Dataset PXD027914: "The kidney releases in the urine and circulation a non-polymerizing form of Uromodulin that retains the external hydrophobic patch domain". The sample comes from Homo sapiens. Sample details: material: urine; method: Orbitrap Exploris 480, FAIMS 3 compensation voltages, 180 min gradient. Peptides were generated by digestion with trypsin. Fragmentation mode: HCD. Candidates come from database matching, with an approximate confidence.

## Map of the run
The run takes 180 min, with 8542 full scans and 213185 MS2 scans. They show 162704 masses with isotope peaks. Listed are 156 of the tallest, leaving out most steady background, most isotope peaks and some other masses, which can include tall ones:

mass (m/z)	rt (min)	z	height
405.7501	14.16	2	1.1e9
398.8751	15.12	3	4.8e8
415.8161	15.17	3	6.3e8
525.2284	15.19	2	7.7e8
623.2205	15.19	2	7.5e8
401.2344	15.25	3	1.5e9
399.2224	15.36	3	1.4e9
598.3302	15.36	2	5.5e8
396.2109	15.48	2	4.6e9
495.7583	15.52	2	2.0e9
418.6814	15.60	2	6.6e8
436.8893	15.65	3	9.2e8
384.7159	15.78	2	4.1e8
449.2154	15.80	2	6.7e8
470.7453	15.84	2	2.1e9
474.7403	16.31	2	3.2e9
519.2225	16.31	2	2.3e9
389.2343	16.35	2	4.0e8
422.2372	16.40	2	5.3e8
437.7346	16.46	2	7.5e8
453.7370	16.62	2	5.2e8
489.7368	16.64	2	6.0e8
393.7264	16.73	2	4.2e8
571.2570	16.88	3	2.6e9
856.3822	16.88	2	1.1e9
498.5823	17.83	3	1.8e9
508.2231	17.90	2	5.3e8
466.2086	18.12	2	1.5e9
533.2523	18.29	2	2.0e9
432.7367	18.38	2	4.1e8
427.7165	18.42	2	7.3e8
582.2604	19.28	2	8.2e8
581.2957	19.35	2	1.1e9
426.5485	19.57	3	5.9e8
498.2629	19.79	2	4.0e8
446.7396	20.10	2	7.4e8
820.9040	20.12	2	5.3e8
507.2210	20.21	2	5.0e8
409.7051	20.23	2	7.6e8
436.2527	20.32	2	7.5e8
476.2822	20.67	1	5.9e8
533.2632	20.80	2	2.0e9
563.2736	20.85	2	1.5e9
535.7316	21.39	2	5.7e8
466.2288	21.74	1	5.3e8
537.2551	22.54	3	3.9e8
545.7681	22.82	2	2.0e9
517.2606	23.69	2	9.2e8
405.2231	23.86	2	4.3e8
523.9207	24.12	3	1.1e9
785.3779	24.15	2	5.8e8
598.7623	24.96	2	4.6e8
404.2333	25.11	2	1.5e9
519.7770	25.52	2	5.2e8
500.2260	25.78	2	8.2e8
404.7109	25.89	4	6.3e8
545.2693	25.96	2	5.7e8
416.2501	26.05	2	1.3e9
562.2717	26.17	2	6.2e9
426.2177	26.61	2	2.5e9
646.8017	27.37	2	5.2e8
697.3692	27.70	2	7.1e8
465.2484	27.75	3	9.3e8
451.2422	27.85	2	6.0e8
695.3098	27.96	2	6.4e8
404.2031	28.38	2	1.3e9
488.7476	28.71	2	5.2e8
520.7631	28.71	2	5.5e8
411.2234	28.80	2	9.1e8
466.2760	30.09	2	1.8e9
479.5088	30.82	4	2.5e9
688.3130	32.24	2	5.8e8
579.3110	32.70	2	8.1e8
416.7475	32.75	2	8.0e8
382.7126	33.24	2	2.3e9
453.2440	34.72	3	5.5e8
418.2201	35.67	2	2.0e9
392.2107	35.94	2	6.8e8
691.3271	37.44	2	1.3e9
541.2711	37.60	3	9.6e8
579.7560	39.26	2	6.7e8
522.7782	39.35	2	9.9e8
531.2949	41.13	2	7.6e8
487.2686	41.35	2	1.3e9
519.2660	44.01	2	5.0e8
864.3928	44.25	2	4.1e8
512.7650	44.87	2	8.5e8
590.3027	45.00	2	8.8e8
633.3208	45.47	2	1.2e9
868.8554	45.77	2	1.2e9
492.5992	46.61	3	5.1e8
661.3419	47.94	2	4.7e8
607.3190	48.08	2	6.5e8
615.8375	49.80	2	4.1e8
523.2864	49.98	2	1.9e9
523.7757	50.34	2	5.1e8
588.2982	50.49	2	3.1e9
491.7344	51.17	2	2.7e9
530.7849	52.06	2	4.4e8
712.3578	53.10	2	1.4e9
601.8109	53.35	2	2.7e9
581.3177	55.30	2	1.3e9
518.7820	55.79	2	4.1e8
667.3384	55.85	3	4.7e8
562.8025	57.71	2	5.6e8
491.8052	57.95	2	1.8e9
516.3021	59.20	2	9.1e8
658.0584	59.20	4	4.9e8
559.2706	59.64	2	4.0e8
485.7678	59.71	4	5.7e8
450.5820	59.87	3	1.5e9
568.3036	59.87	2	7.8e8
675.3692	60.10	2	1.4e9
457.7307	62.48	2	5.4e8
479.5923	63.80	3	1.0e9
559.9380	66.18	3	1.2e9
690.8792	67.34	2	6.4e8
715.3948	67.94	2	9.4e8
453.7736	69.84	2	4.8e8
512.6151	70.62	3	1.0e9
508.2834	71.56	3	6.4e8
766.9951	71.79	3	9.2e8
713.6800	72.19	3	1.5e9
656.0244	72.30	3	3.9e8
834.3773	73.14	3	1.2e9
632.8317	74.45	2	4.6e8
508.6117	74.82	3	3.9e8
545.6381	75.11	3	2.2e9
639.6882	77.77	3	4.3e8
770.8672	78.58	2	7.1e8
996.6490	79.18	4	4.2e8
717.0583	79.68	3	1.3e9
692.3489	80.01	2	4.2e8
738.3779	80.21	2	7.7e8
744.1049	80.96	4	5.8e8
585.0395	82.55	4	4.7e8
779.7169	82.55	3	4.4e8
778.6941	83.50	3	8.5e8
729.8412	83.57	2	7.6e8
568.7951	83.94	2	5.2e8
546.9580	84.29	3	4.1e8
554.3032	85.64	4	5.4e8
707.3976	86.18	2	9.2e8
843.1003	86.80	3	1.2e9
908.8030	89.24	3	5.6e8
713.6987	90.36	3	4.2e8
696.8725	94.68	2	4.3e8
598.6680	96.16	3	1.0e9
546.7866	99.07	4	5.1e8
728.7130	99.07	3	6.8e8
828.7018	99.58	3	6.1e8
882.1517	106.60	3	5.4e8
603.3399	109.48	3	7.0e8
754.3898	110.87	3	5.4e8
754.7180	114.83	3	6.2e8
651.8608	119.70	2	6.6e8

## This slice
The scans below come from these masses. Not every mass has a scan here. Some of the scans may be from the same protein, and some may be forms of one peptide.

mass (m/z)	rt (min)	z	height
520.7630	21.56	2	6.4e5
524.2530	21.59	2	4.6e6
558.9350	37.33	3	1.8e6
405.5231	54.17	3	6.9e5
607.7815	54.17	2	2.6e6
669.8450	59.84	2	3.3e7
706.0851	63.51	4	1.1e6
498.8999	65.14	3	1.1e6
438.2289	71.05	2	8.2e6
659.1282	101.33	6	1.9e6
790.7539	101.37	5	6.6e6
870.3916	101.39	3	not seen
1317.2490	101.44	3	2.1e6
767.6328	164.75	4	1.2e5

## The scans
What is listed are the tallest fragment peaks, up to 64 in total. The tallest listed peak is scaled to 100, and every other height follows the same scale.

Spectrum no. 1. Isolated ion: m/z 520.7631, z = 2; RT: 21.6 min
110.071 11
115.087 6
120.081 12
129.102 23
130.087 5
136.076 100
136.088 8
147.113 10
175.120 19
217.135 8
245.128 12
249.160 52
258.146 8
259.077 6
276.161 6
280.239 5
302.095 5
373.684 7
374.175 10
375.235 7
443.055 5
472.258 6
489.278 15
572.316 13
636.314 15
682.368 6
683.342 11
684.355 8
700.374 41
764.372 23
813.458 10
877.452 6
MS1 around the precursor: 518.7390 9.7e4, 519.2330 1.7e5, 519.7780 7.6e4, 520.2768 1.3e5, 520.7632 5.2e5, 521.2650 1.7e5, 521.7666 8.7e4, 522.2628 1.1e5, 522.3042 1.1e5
Likeliest peptide: YLQM(+15.99)NSLR, probability 0.99
From: Immunoglobulin alpha-2 heavy chain (P0DOX2) (or a close relative)
Peak annotations: 136.076 imm(Y), 175.120 y(1), 249.160 a(2), 373.684 y(6)-H2O²⁺, 374.175 y(6)-NH3²⁺, 375.235 y(3), 489.278 y(4), 572.316 y(5)-CH4SO, 636.314 y(5), 700.374 y(6)-CH4SO, 764.372 y(6), 813.458 y(7)-CH4SO, 877.452 y(7)

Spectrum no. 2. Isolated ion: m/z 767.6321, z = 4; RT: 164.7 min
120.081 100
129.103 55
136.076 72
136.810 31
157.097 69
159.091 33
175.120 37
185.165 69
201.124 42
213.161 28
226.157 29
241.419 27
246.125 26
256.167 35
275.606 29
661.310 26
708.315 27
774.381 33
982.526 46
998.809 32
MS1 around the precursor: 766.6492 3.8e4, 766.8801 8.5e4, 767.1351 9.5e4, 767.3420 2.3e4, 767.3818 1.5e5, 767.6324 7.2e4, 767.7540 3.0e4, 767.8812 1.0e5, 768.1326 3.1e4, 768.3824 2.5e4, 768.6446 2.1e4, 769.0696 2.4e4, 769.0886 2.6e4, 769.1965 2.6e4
Likeliest peptide: no reliable match

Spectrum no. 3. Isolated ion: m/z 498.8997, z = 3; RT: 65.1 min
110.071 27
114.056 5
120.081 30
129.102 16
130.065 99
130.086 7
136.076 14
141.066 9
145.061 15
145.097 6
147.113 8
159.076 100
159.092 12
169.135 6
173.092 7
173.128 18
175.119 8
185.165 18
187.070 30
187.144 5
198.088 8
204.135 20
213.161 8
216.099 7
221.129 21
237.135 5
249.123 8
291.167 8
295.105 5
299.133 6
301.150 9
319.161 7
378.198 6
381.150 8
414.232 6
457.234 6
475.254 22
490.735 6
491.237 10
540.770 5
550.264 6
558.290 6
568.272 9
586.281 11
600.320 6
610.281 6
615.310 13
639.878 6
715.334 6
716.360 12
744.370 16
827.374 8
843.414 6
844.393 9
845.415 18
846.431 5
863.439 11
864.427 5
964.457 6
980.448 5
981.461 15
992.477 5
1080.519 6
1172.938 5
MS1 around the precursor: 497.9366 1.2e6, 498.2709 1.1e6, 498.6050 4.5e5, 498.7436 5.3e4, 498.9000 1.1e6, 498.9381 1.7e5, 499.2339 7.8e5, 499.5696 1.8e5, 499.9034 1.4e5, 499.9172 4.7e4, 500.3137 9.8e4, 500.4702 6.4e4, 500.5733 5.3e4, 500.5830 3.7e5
Likeliest peptide: DASGATFTWT(-18.01)PSSGK, probability 0.85
From: Immunoglobulin alpha-2 heavy chain (P0DOX2) (or a close relative)
Peak annotations: 120.081 imm(F), 129.102 y(1)-H2O, 130.086 y(1)-NH3, 147.113 y(1), 159.076 a(2), 159.092 imm(W), 187.070 b(2), 198.088 internal ASG-H2O, 204.135 y(2), 216.099 internal ASG, 291.167 y(3), 378.198 y(4), 457.234 y(5)-H2O, 475.254 y(5), 558.290 y(6), 744.370 y(7), 845.415 y(8), 992.477 y(9)

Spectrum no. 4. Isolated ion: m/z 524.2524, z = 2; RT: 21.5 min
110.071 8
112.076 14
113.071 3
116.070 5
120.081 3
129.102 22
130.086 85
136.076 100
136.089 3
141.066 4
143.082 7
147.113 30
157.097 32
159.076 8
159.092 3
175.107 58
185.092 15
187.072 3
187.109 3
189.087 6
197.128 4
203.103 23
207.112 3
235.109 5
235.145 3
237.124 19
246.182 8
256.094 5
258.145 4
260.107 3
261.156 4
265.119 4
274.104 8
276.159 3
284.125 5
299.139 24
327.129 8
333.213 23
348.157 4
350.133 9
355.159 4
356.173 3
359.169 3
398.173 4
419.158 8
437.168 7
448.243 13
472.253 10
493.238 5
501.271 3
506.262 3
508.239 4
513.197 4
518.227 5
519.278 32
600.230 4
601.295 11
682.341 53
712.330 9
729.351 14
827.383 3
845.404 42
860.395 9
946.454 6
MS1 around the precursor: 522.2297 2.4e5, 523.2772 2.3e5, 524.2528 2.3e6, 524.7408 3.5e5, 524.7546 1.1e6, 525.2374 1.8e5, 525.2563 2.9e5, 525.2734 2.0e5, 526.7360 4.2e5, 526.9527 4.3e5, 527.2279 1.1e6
Likeliest peptide: TTYYADSVK, probability 0.99
From: Immunoglobulin alpha-2 heavy chain (P0DOX2)
Peak annotations: 129.102 y(1)-H2O, 130.086 y(1)-NH3, 136.076 imm(Y), 147.113 y(1), 159.076 internal AD-CO, 175.107 a(2), 185.092 b(2)-H2O, 187.072 internal AD, 187.109 internal SV, 203.103 b(2), 207.112 internal YA-CO, 235.109 internal YA, 237.124 internal TY-CO, 246.182 y(2), 256.094 internal ADS-H2O, 265.119 internal TY, 274.104 internal ADS, 333.213 y(3), 348.157 b(3)-H2O, 350.133 internal YAD, 398.173 internal YYA, 437.168 internal YADS, 448.243 y(4), 501.271 y(5)-H2O, 513.197 internal YYAD, 519.278 y(5), 682.341 y(6), 845.404 y(7), 946.454 y(8)

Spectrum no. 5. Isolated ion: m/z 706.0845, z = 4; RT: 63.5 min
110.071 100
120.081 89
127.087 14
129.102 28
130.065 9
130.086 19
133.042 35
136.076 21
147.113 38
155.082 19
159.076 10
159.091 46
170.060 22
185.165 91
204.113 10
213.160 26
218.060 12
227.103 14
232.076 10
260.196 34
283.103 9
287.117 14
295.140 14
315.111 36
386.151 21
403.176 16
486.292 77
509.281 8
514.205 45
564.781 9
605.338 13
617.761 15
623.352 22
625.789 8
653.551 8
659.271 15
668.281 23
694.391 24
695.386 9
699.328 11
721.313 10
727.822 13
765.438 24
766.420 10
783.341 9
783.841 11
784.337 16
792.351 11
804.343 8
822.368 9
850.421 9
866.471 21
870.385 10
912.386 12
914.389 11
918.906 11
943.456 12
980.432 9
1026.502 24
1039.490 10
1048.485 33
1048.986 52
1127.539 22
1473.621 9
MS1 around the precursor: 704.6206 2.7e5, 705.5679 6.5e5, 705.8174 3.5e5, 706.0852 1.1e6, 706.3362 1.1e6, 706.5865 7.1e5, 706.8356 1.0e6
Likeliest peptide: VLPGC(+57.02)AQPWNHGETFTC(+57.02)TAAHPELK, probability 0.90
From: Immunoglobulin alpha-2 heavy chain (P0DOX2) (or a close relative)
Peak annotations: 110.071 imm(H), 120.081 imm(F), 127.087 internal PG-CO, 129.102 y(1)-H2O, 130.086 y(1)-NH3, 133.042 imm(C(cam)), 147.113 y(1), 155.082 internal PG, 159.091 imm(W), 185.165 a(2), 213.160 b(2), 218.060 internal GC(+57.02), 227.103 internal PE, 232.076 internal C(+57.02)A, 260.196 y(2), 315.111 internal PGC(+57.02), 386.151 internal PGC(+57.02)A, 486.292 y(4), 514.205 internal PGC(+57.02)AQ, 605.338 y(5)-H2O, 623.352 y(5), 694.391 y(6), 699.328 y(18)³⁺, 866.471 y(8), 870.385 y(23)³⁺, 1026.502 y(9), 1048.485 y(18)²⁺, 1048.986 y(18)²⁺+i

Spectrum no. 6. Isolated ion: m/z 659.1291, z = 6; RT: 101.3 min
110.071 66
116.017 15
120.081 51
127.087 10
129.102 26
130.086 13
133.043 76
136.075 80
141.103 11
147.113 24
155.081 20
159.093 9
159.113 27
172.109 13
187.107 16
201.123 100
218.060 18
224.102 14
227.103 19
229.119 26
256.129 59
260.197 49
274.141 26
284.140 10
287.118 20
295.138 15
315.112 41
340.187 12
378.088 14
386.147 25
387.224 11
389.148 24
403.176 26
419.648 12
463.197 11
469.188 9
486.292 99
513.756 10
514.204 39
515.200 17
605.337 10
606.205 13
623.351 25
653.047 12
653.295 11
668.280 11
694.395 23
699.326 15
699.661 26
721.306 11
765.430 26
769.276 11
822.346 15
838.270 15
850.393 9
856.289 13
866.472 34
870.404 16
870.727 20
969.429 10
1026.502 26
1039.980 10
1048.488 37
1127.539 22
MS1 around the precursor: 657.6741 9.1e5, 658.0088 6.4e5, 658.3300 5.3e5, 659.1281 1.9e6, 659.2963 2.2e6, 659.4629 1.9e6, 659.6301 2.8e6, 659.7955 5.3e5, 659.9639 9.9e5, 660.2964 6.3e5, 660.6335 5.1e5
Compared with scan 5, this peptide measures about 1128.42 Da heavier. Shared peaks include that scan's y(4), y(5), y(6), y(8), y(9), y(18)²⁺, y(18)³⁺ and y(23)³⁺.
Likeliest peptide: DLC(+57.02)GC(+57.02)YSVSSVLPGC(+57.02)AQPWNHGETFTC(+57.02)TAAHPELK, probability 0.90
From: Immunoglobulin alpha-2 heavy chain (P0DOX2) (or a close relative)
Peak annotations: 110.071 imm(H), 120.081 imm(F), 127.087 internal PG-CO, 129.102 y(1)-H2O, 130.086 y(1)-NH3, 133.043 imm(C(cam)), 136.075 imm(Y), 147.113 y(1), 155.081 internal PG, 159.093 imm(W), 159.113 internal SV-CO, 187.107 internal SV, 201.123 a(2), 218.060 internal C(+57.02)G, 227.103 internal PE, 229.119 b(2), 256.129 internal SVS-H2O, 260.197 y(2), 274.141 internal SVS, 284.140 internal PW, 315.112 internal PGC(+57.02), 340.187 internal PEL, 378.088 internal C(+57.02)GC(+57.02), 386.147 internal PGC(+57.02)A, 387.224 internal SSVL, 389.148 b(3), 486.292 y(4), 513.756 y(9)²⁺, 514.204 internal PGC(+57.02)AQ, 605.337 y(5)-H2O, 606.205 b(5), 623.351 y(5), 694.395 y(6), 699.326 y(18)³⁺, 699.661 y(18)³⁺+i, 721.306 internal PWNHGE, 765.430 y(7), 856.289 b(7), 866.472 y(8), 870.404 y(23)³⁺, 1026.502 y(9), 1039.980 y(18)-NH3²⁺, 1048.488 y(18)²⁺, 1127.539 y(10)

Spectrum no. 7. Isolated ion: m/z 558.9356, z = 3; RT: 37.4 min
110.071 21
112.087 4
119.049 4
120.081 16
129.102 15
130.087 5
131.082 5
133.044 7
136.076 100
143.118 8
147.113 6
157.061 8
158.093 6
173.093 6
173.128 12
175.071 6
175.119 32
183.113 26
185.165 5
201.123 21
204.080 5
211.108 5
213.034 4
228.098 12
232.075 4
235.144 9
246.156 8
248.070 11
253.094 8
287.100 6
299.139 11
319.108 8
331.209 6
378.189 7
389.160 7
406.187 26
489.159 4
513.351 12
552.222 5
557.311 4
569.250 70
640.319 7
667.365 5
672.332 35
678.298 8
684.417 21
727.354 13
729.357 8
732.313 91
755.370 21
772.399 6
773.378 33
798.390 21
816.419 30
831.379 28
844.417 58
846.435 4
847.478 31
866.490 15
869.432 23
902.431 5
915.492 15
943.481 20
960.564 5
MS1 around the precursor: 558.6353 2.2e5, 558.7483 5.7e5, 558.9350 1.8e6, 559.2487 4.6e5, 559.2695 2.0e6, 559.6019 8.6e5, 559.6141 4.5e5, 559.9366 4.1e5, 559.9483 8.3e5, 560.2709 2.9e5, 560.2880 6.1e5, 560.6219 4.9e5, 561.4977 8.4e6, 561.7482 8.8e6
Likeliest peptide: SLRAEDTAVYYC(+57.02)AR, probability 0.99
From: Immunoglobulin alpha-2 heavy chain (P0DOX2) (or a close relative)
Peak annotations: 112.087 imm(R-NH3), 133.044 imm(C(cam)), 136.076 imm(Y), 158.093 y(1)-NH3, 173.093 internal TA, 173.128 a(2), 175.119 y(1), 183.113 b(2)-H2O, 201.123 b(2), 204.080 internal C(+57.02)A-CO, 232.075 internal C(+57.02)A, 246.156 y(2), 378.189 b(7)-H2O²⁺, 389.160 y(3)-NH3, 406.187 y(3), 552.222 y(4)-NH3, 569.250 y(4), 672.332 b(6), 732.313 y(5), 755.370 b(7)-H2O, 773.378 b(7), 816.419 a(8), 831.379 y(6), 844.417 b(8), 915.492 a(9), 943.481 b(9)

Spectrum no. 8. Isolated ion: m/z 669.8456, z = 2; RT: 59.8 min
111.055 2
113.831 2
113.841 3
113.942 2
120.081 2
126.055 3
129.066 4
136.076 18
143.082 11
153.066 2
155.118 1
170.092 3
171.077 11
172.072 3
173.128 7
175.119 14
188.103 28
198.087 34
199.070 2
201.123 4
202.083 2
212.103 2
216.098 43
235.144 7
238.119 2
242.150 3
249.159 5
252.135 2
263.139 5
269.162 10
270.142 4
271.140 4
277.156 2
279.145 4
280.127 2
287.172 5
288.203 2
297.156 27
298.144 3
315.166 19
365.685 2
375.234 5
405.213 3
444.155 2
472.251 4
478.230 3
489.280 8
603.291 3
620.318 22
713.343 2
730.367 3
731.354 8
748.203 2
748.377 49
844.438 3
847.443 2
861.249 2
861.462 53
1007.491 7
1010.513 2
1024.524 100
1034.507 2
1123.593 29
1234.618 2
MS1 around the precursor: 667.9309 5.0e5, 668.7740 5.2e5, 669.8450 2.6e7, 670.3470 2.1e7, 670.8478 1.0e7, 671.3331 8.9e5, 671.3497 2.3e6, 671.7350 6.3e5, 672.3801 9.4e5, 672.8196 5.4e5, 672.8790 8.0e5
Compared with scan 1, this peptide measures about 298.16 Da heavier. Shared peaks include scan 1's y(1), y(3) and y(4).
Likeliest peptide: NTVYLQMNSLR, probability 0.99
From: Immunoglobulin alpha-2 heavy chain (P0DOX2)
Peak annotations: 136.076 imm(Y), 173.128 internal TV-CO, 175.119 y(1), 188.103 a(2), 198.087 b(2)-H2O, 199.070 b(2)-NH3, 201.123 internal TV, 202.083 internal NS, 216.098 b(2), 235.144 internal VY-CO, 242.150 internal LQ, 249.159 internal YL-CO, 263.139 internal VY, 277.156 internal YL, 287.172 a(3), 288.203 y(2), 297.156 b(3)-H2O, 315.166 b(3), 365.685 y(6)-H2O²⁺, 375.234 y(3), 405.213 internal YLQ, 472.251 y(4)-NH3, 478.230 b(4), 489.280 y(4), 603.291 y(5)-NH3, 620.318 y(5), 730.367 y(6)-H2O, 731.354 y(6)-NH3, 748.377 y(6), 844.438 y(7)-NH3, 861.462 y(7), 1007.491 y(8)-NH3, 1024.524 y(8), 1123.593 y(9)

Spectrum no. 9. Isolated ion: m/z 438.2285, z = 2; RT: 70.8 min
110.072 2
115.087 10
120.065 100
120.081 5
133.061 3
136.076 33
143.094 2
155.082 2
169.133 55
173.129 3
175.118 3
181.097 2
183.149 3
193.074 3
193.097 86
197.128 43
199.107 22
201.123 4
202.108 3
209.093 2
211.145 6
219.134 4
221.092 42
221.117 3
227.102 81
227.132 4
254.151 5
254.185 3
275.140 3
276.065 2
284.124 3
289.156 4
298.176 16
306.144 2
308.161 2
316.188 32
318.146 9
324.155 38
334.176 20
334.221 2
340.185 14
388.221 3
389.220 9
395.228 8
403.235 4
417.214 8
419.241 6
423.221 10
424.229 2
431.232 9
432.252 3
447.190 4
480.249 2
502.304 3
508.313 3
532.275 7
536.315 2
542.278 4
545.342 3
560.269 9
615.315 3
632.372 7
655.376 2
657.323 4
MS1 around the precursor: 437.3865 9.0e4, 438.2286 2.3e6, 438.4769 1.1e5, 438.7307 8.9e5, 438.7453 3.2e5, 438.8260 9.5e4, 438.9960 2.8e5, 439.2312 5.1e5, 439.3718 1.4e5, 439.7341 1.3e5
Likeliest peptide: GYLPEPVT, probability 0.98
Peak annotations: 120.065 y(1), 136.076 imm(Y), 169.133 internal PV-CO, 183.149 internal LP-CO, 193.097 a(2), 197.128 internal PV, 199.107 internal PE-CO, 201.123 y(2)-H2O, 209.093 internal PE-H2O, 211.145 internal LP, 219.134 y(2), 221.092 b(2), 227.102 internal PE, 298.176 y(3)-H2O, 306.144 internal PEP-H2O, 316.188 y(3), 324.155 internal PEP, 334.176 b(3), 340.185 internal LPE, 403.235 a(4), 423.221 internal PEPV, 431.232 b(4), 532.275 a(5), 542.278 y(5), 560.269 b(5), 655.376 y(6), 657.323 b(6)

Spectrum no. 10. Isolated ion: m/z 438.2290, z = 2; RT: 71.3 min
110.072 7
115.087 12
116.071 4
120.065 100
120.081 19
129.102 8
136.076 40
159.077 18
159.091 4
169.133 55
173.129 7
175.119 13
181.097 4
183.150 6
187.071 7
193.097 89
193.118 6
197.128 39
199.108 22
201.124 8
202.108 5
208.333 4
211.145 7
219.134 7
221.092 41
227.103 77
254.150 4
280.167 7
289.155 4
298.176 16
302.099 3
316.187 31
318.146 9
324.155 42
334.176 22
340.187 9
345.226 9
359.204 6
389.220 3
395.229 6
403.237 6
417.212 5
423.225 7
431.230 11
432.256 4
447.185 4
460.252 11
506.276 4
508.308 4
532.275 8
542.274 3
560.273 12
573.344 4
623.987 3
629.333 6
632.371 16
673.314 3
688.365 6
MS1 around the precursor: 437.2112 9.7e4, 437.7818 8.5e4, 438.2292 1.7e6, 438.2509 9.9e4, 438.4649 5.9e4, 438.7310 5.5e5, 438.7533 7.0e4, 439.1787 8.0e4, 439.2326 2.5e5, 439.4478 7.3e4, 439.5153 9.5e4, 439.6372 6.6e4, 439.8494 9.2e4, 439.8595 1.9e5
The same precursor as scan 9. Recurring here: scan 9's b(2), b(3), b(4), b(5), y(1), y(2) and y(3).
Likeliest peptide: GYLPEPVT, probability 0.99
Peak annotations: 120.065 y(1), 136.076 imm(Y), 169.133 internal PV-CO, 183.150 internal LP-CO, 193.097 a(2), 197.128 internal PV, 199.108 internal PE-CO, 201.124 y(2)-H2O, 211.145 internal LP, 219.134 y(2), 221.092 b(2), 227.103 internal PE, 298.176 y(3)-H2O, 316.187 y(3), 324.155 internal PEP, 334.176 b(3), 340.187 internal LPE, 403.237 a(4), 423.225 internal PEPV, 431.230 b(4), 532.275 a(5), 560.273 b(5)

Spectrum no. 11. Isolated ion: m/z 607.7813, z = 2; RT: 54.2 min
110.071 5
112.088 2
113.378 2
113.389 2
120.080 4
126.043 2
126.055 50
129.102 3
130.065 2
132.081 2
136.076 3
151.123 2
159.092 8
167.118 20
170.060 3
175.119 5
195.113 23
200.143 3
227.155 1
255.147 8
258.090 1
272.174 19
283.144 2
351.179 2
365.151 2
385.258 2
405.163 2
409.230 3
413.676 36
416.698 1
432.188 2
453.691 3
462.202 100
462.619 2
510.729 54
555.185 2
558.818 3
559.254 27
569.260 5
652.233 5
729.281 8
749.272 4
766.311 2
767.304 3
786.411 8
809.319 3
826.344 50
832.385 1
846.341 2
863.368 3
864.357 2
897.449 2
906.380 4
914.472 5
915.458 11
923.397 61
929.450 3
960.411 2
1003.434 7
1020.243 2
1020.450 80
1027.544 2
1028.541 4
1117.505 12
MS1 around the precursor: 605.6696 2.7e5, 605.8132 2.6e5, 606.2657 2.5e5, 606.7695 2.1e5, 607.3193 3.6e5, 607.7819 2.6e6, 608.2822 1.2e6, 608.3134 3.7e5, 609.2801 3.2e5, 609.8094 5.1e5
Likeliest peptide: PPPPPC(+57.02)C(+57.02)HPR, probability 0.99
From: Immunoglobulin alpha-2 heavy chain (P0DOX2) (or a close relative)
Peak annotations: 110.071 imm(H), 112.088 imm(R-NH3), 167.118 a(2), 175.119 y(1), 195.113 b(2), 255.147 y(2)-NH3, 258.090 internal PC(+57.02), 272.174 y(2), 365.151 y(5)²⁺, 405.163 y(6)-NH3²⁺, 409.230 y(3), 413.676 y(6)²⁺, 453.691 y(7)-NH3²⁺, 462.202 y(7)²⁺, 510.729 y(8)²⁺, 559.254 y(9)²⁺, 569.260 y(4), 652.233 internal PPC(+57.02)C(+57.02)H, 809.319 y(6)-NH3, 826.344 y(6), 923.397 y(7), 1020.450 y(8), 1117.505 y(9)

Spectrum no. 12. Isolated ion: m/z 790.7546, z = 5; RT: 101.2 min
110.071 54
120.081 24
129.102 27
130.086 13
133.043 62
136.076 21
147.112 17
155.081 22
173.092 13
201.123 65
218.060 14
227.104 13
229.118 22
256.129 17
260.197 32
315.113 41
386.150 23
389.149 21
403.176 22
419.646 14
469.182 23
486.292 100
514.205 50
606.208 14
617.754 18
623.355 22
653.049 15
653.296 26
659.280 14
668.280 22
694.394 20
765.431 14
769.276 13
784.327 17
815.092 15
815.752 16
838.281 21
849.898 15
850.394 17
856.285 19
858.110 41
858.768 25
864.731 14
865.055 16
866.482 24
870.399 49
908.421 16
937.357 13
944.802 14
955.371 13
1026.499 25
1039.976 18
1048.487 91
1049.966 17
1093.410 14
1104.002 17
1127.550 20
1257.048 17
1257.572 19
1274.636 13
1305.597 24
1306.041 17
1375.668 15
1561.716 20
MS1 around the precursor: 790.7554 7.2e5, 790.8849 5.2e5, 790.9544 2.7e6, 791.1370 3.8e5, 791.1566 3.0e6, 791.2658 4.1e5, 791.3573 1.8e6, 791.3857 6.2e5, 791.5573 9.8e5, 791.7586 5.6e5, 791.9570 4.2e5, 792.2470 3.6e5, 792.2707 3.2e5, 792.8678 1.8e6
Same neutral mass as scan 6, in a different charge state and at about the same time. Recurring here: that scan's y(5), y(6), y(7), y(8), y(9), y(10), y(18)²⁺ and y(23)³⁺.
Likeliest peptide: DLC(+57.02)GC(+57.02)YSVSSVLPGC(+57.02)AQPWNHGETFTC(+57.02)TAAHPELK, probability 0.99
From: Immunoglobulin alpha-2 heavy chain (P0DOX2) (or a close relative)
Peak annotations: 110.071 imm(H), 120.081 imm(F), 129.102 y(1)-H2O, 130.086 y(1)-NH3, 133.043 imm(C(cam)), 136.076 imm(Y), 147.112 y(1), 155.081 internal PG, 173.092 internal TA, 201.123 a(2), 218.060 internal C(+57.02)G, 227.104 internal PE, 229.118 b(2), 260.197 y(2), 315.113 internal PGC(+57.02), 386.150 internal PGC(+57.02)A, 389.149 b(3), 486.292 y(4), 514.205 internal PGC(+57.02)AQ, 606.208 b(5), 623.355 y(5), 694.394 y(6), 765.431 y(7), 769.276 b(6), 838.281 b(7)-H2O, 849.898 y(15)²⁺, 850.394 y(15)²⁺+i, 856.285 b(7), 866.482 y(8), 870.399 y(23)³⁺, 937.357 b(8)-H2O, 955.371 b(8), 1026.499 y(9), 1039.976 y(18)-NH3²⁺, 1048.487 y(18)²⁺, 1104.002 y(19)-NH3²⁺, 1127.550 y(10), 1257.572 y(11)-NH3, 1274.636 y(11), 1375.668 y(12), 1561.716 y(14)

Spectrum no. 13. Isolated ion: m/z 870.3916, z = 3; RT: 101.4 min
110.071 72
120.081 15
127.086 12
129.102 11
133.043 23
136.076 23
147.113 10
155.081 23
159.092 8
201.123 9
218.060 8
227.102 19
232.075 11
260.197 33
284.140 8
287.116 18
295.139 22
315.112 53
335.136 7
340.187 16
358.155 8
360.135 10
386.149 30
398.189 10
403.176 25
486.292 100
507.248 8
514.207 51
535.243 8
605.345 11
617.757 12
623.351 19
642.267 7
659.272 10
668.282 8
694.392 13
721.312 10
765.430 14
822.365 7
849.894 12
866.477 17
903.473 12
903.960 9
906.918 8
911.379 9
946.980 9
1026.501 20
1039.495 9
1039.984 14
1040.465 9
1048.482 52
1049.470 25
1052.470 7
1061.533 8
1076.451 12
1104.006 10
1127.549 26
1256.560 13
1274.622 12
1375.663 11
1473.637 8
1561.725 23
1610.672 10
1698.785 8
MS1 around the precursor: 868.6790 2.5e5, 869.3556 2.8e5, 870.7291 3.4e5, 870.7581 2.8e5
Relative to scan 5, this peptide measures about 212.16 Da lighter. Recurring here: scan 5's y(1), y(2), y(4), y(5), y(6), y(8), y(9) and y(18)²⁺.
Likeliest peptide: PGC(+57.02)AQPWNHGETFTC(+57.02)TAAHPELK, probability 0.99
From: Immunoglobulin alpha-2 heavy chain (P0DOX2) (or a close relative)
Peak annotations: 110.071 imm(H), 120.081 imm(F), 127.086 a(2), 129.102 y(1)-H2O, 133.043 imm(C(cam)), 147.113 y(1), 155.081 b(2), 159.092 imm(W), 218.060 internal GC(+57.02), 227.102 internal PE, 232.075 internal C(+57.02)A, 260.197 y(2), 284.140 internal PW, 287.116 a(3), 315.112 b(3), 340.187 internal PEL, 358.155 a(4), 360.135 internal C(+57.02)AQ, 386.149 b(4), 486.292 y(4), 514.207 b(5), 535.243 internal PWNH, 605.345 y(5)-H2O, 617.757 b(11)²⁺, 623.351 y(5), 659.272 b(12)-H2O²⁺, 668.282 b(12)²⁺, 694.392 y(6), 765.430 y(7), 849.894 y(15)²⁺, 866.477 y(8), 906.918 y(16)²⁺, 911.379 b(8), 1026.501 y(9), 1039.984 y(18)-NH3²⁺, 1048.482 y(18)²⁺, 1104.006 y(19)-NH3²⁺, 1127.549 y(10), 1256.560 y(22)²⁺, 1274.622 y(11), 1375.663 y(12), 1561.725 y(14), 1698.785 y(15)

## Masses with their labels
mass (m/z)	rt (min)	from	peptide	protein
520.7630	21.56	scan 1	YLQM(+15.99)NSLR	Immunoglobulin alpha-2 heavy chain (P0DOX2) (or a close relative)
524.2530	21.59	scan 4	TTYYADSVK	Immunoglobulin alpha-2 heavy chain (P0DOX2)
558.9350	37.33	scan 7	SLRAEDTAVYYC(+57.02)AR	Immunoglobulin alpha-2 heavy chain (P0DOX2) (or a close relative)
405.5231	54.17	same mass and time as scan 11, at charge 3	PPPPPC(+57.02)C(+57.02)HPR	Immunoglobulin alpha-2 heavy chain (P0DOX2) (or a close relative)
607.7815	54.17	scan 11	PPPPPC(+57.02)C(+57.02)HPR	Immunoglobulin alpha-2 heavy chain (P0DOX2) (or a close relative)
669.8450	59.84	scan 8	NTVYLQMNSLR	Immunoglobulin alpha-2 heavy chain (P0DOX2)
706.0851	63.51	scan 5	VLPGC(+57.02)AQPWNHGETFTC(+57.02)TAAHPELK	Immunoglobulin alpha-2 heavy chain (P0DOX2) (or a close relative)
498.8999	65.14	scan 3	DASGATFTWT(-18.01)PSSGK	Immunoglobulin alpha-2 heavy chain (P0DOX2) (or a close relative)
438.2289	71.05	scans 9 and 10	GYLPEPVT	-
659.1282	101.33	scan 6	DLC(+57.02)GC(+57.02)YSVSSVLPGC(+57.02)AQPWNHGETFTC(+57.02)TAAHPELK	Immunoglobulin alpha-2 heavy chain (P0DOX2) (or a close relative)
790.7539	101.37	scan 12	DLC(+57.02)GC(+57.02)YSVSSVLPGC(+57.02)AQPWNHGETFTC(+57.02)TAAHPELK	Immunoglobulin alpha-2 heavy chain (P0DOX2) (or a close relative)
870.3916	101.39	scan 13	PGC(+57.02)AQPWNHGETFTC(+57.02)TAAHPELK	Immunoglobulin alpha-2 heavy chain (P0DOX2) (or a close relative)
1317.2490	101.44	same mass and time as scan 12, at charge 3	DLC(+57.02)GC(+57.02)YSVSSVLPGC(+57.02)AQPWNHGETFTC(+57.02)TAAHPELK	Immunoglobulin alpha-2 heavy chain (P0DOX2) (or a close relative)
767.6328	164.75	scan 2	unlabelled	-

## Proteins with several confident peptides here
- Scans 1, 3, 4, 5, 6, 7, 8, 11, 12 and 13: 9 peptides of Immunoglobulin alpha-2 heavy chain (P0DOX2). These scans cover residues 56-64, 76-97, 219-228, 256-270 and 280-314 of its 455 residues. 7 of the peptides could also come from a close relative.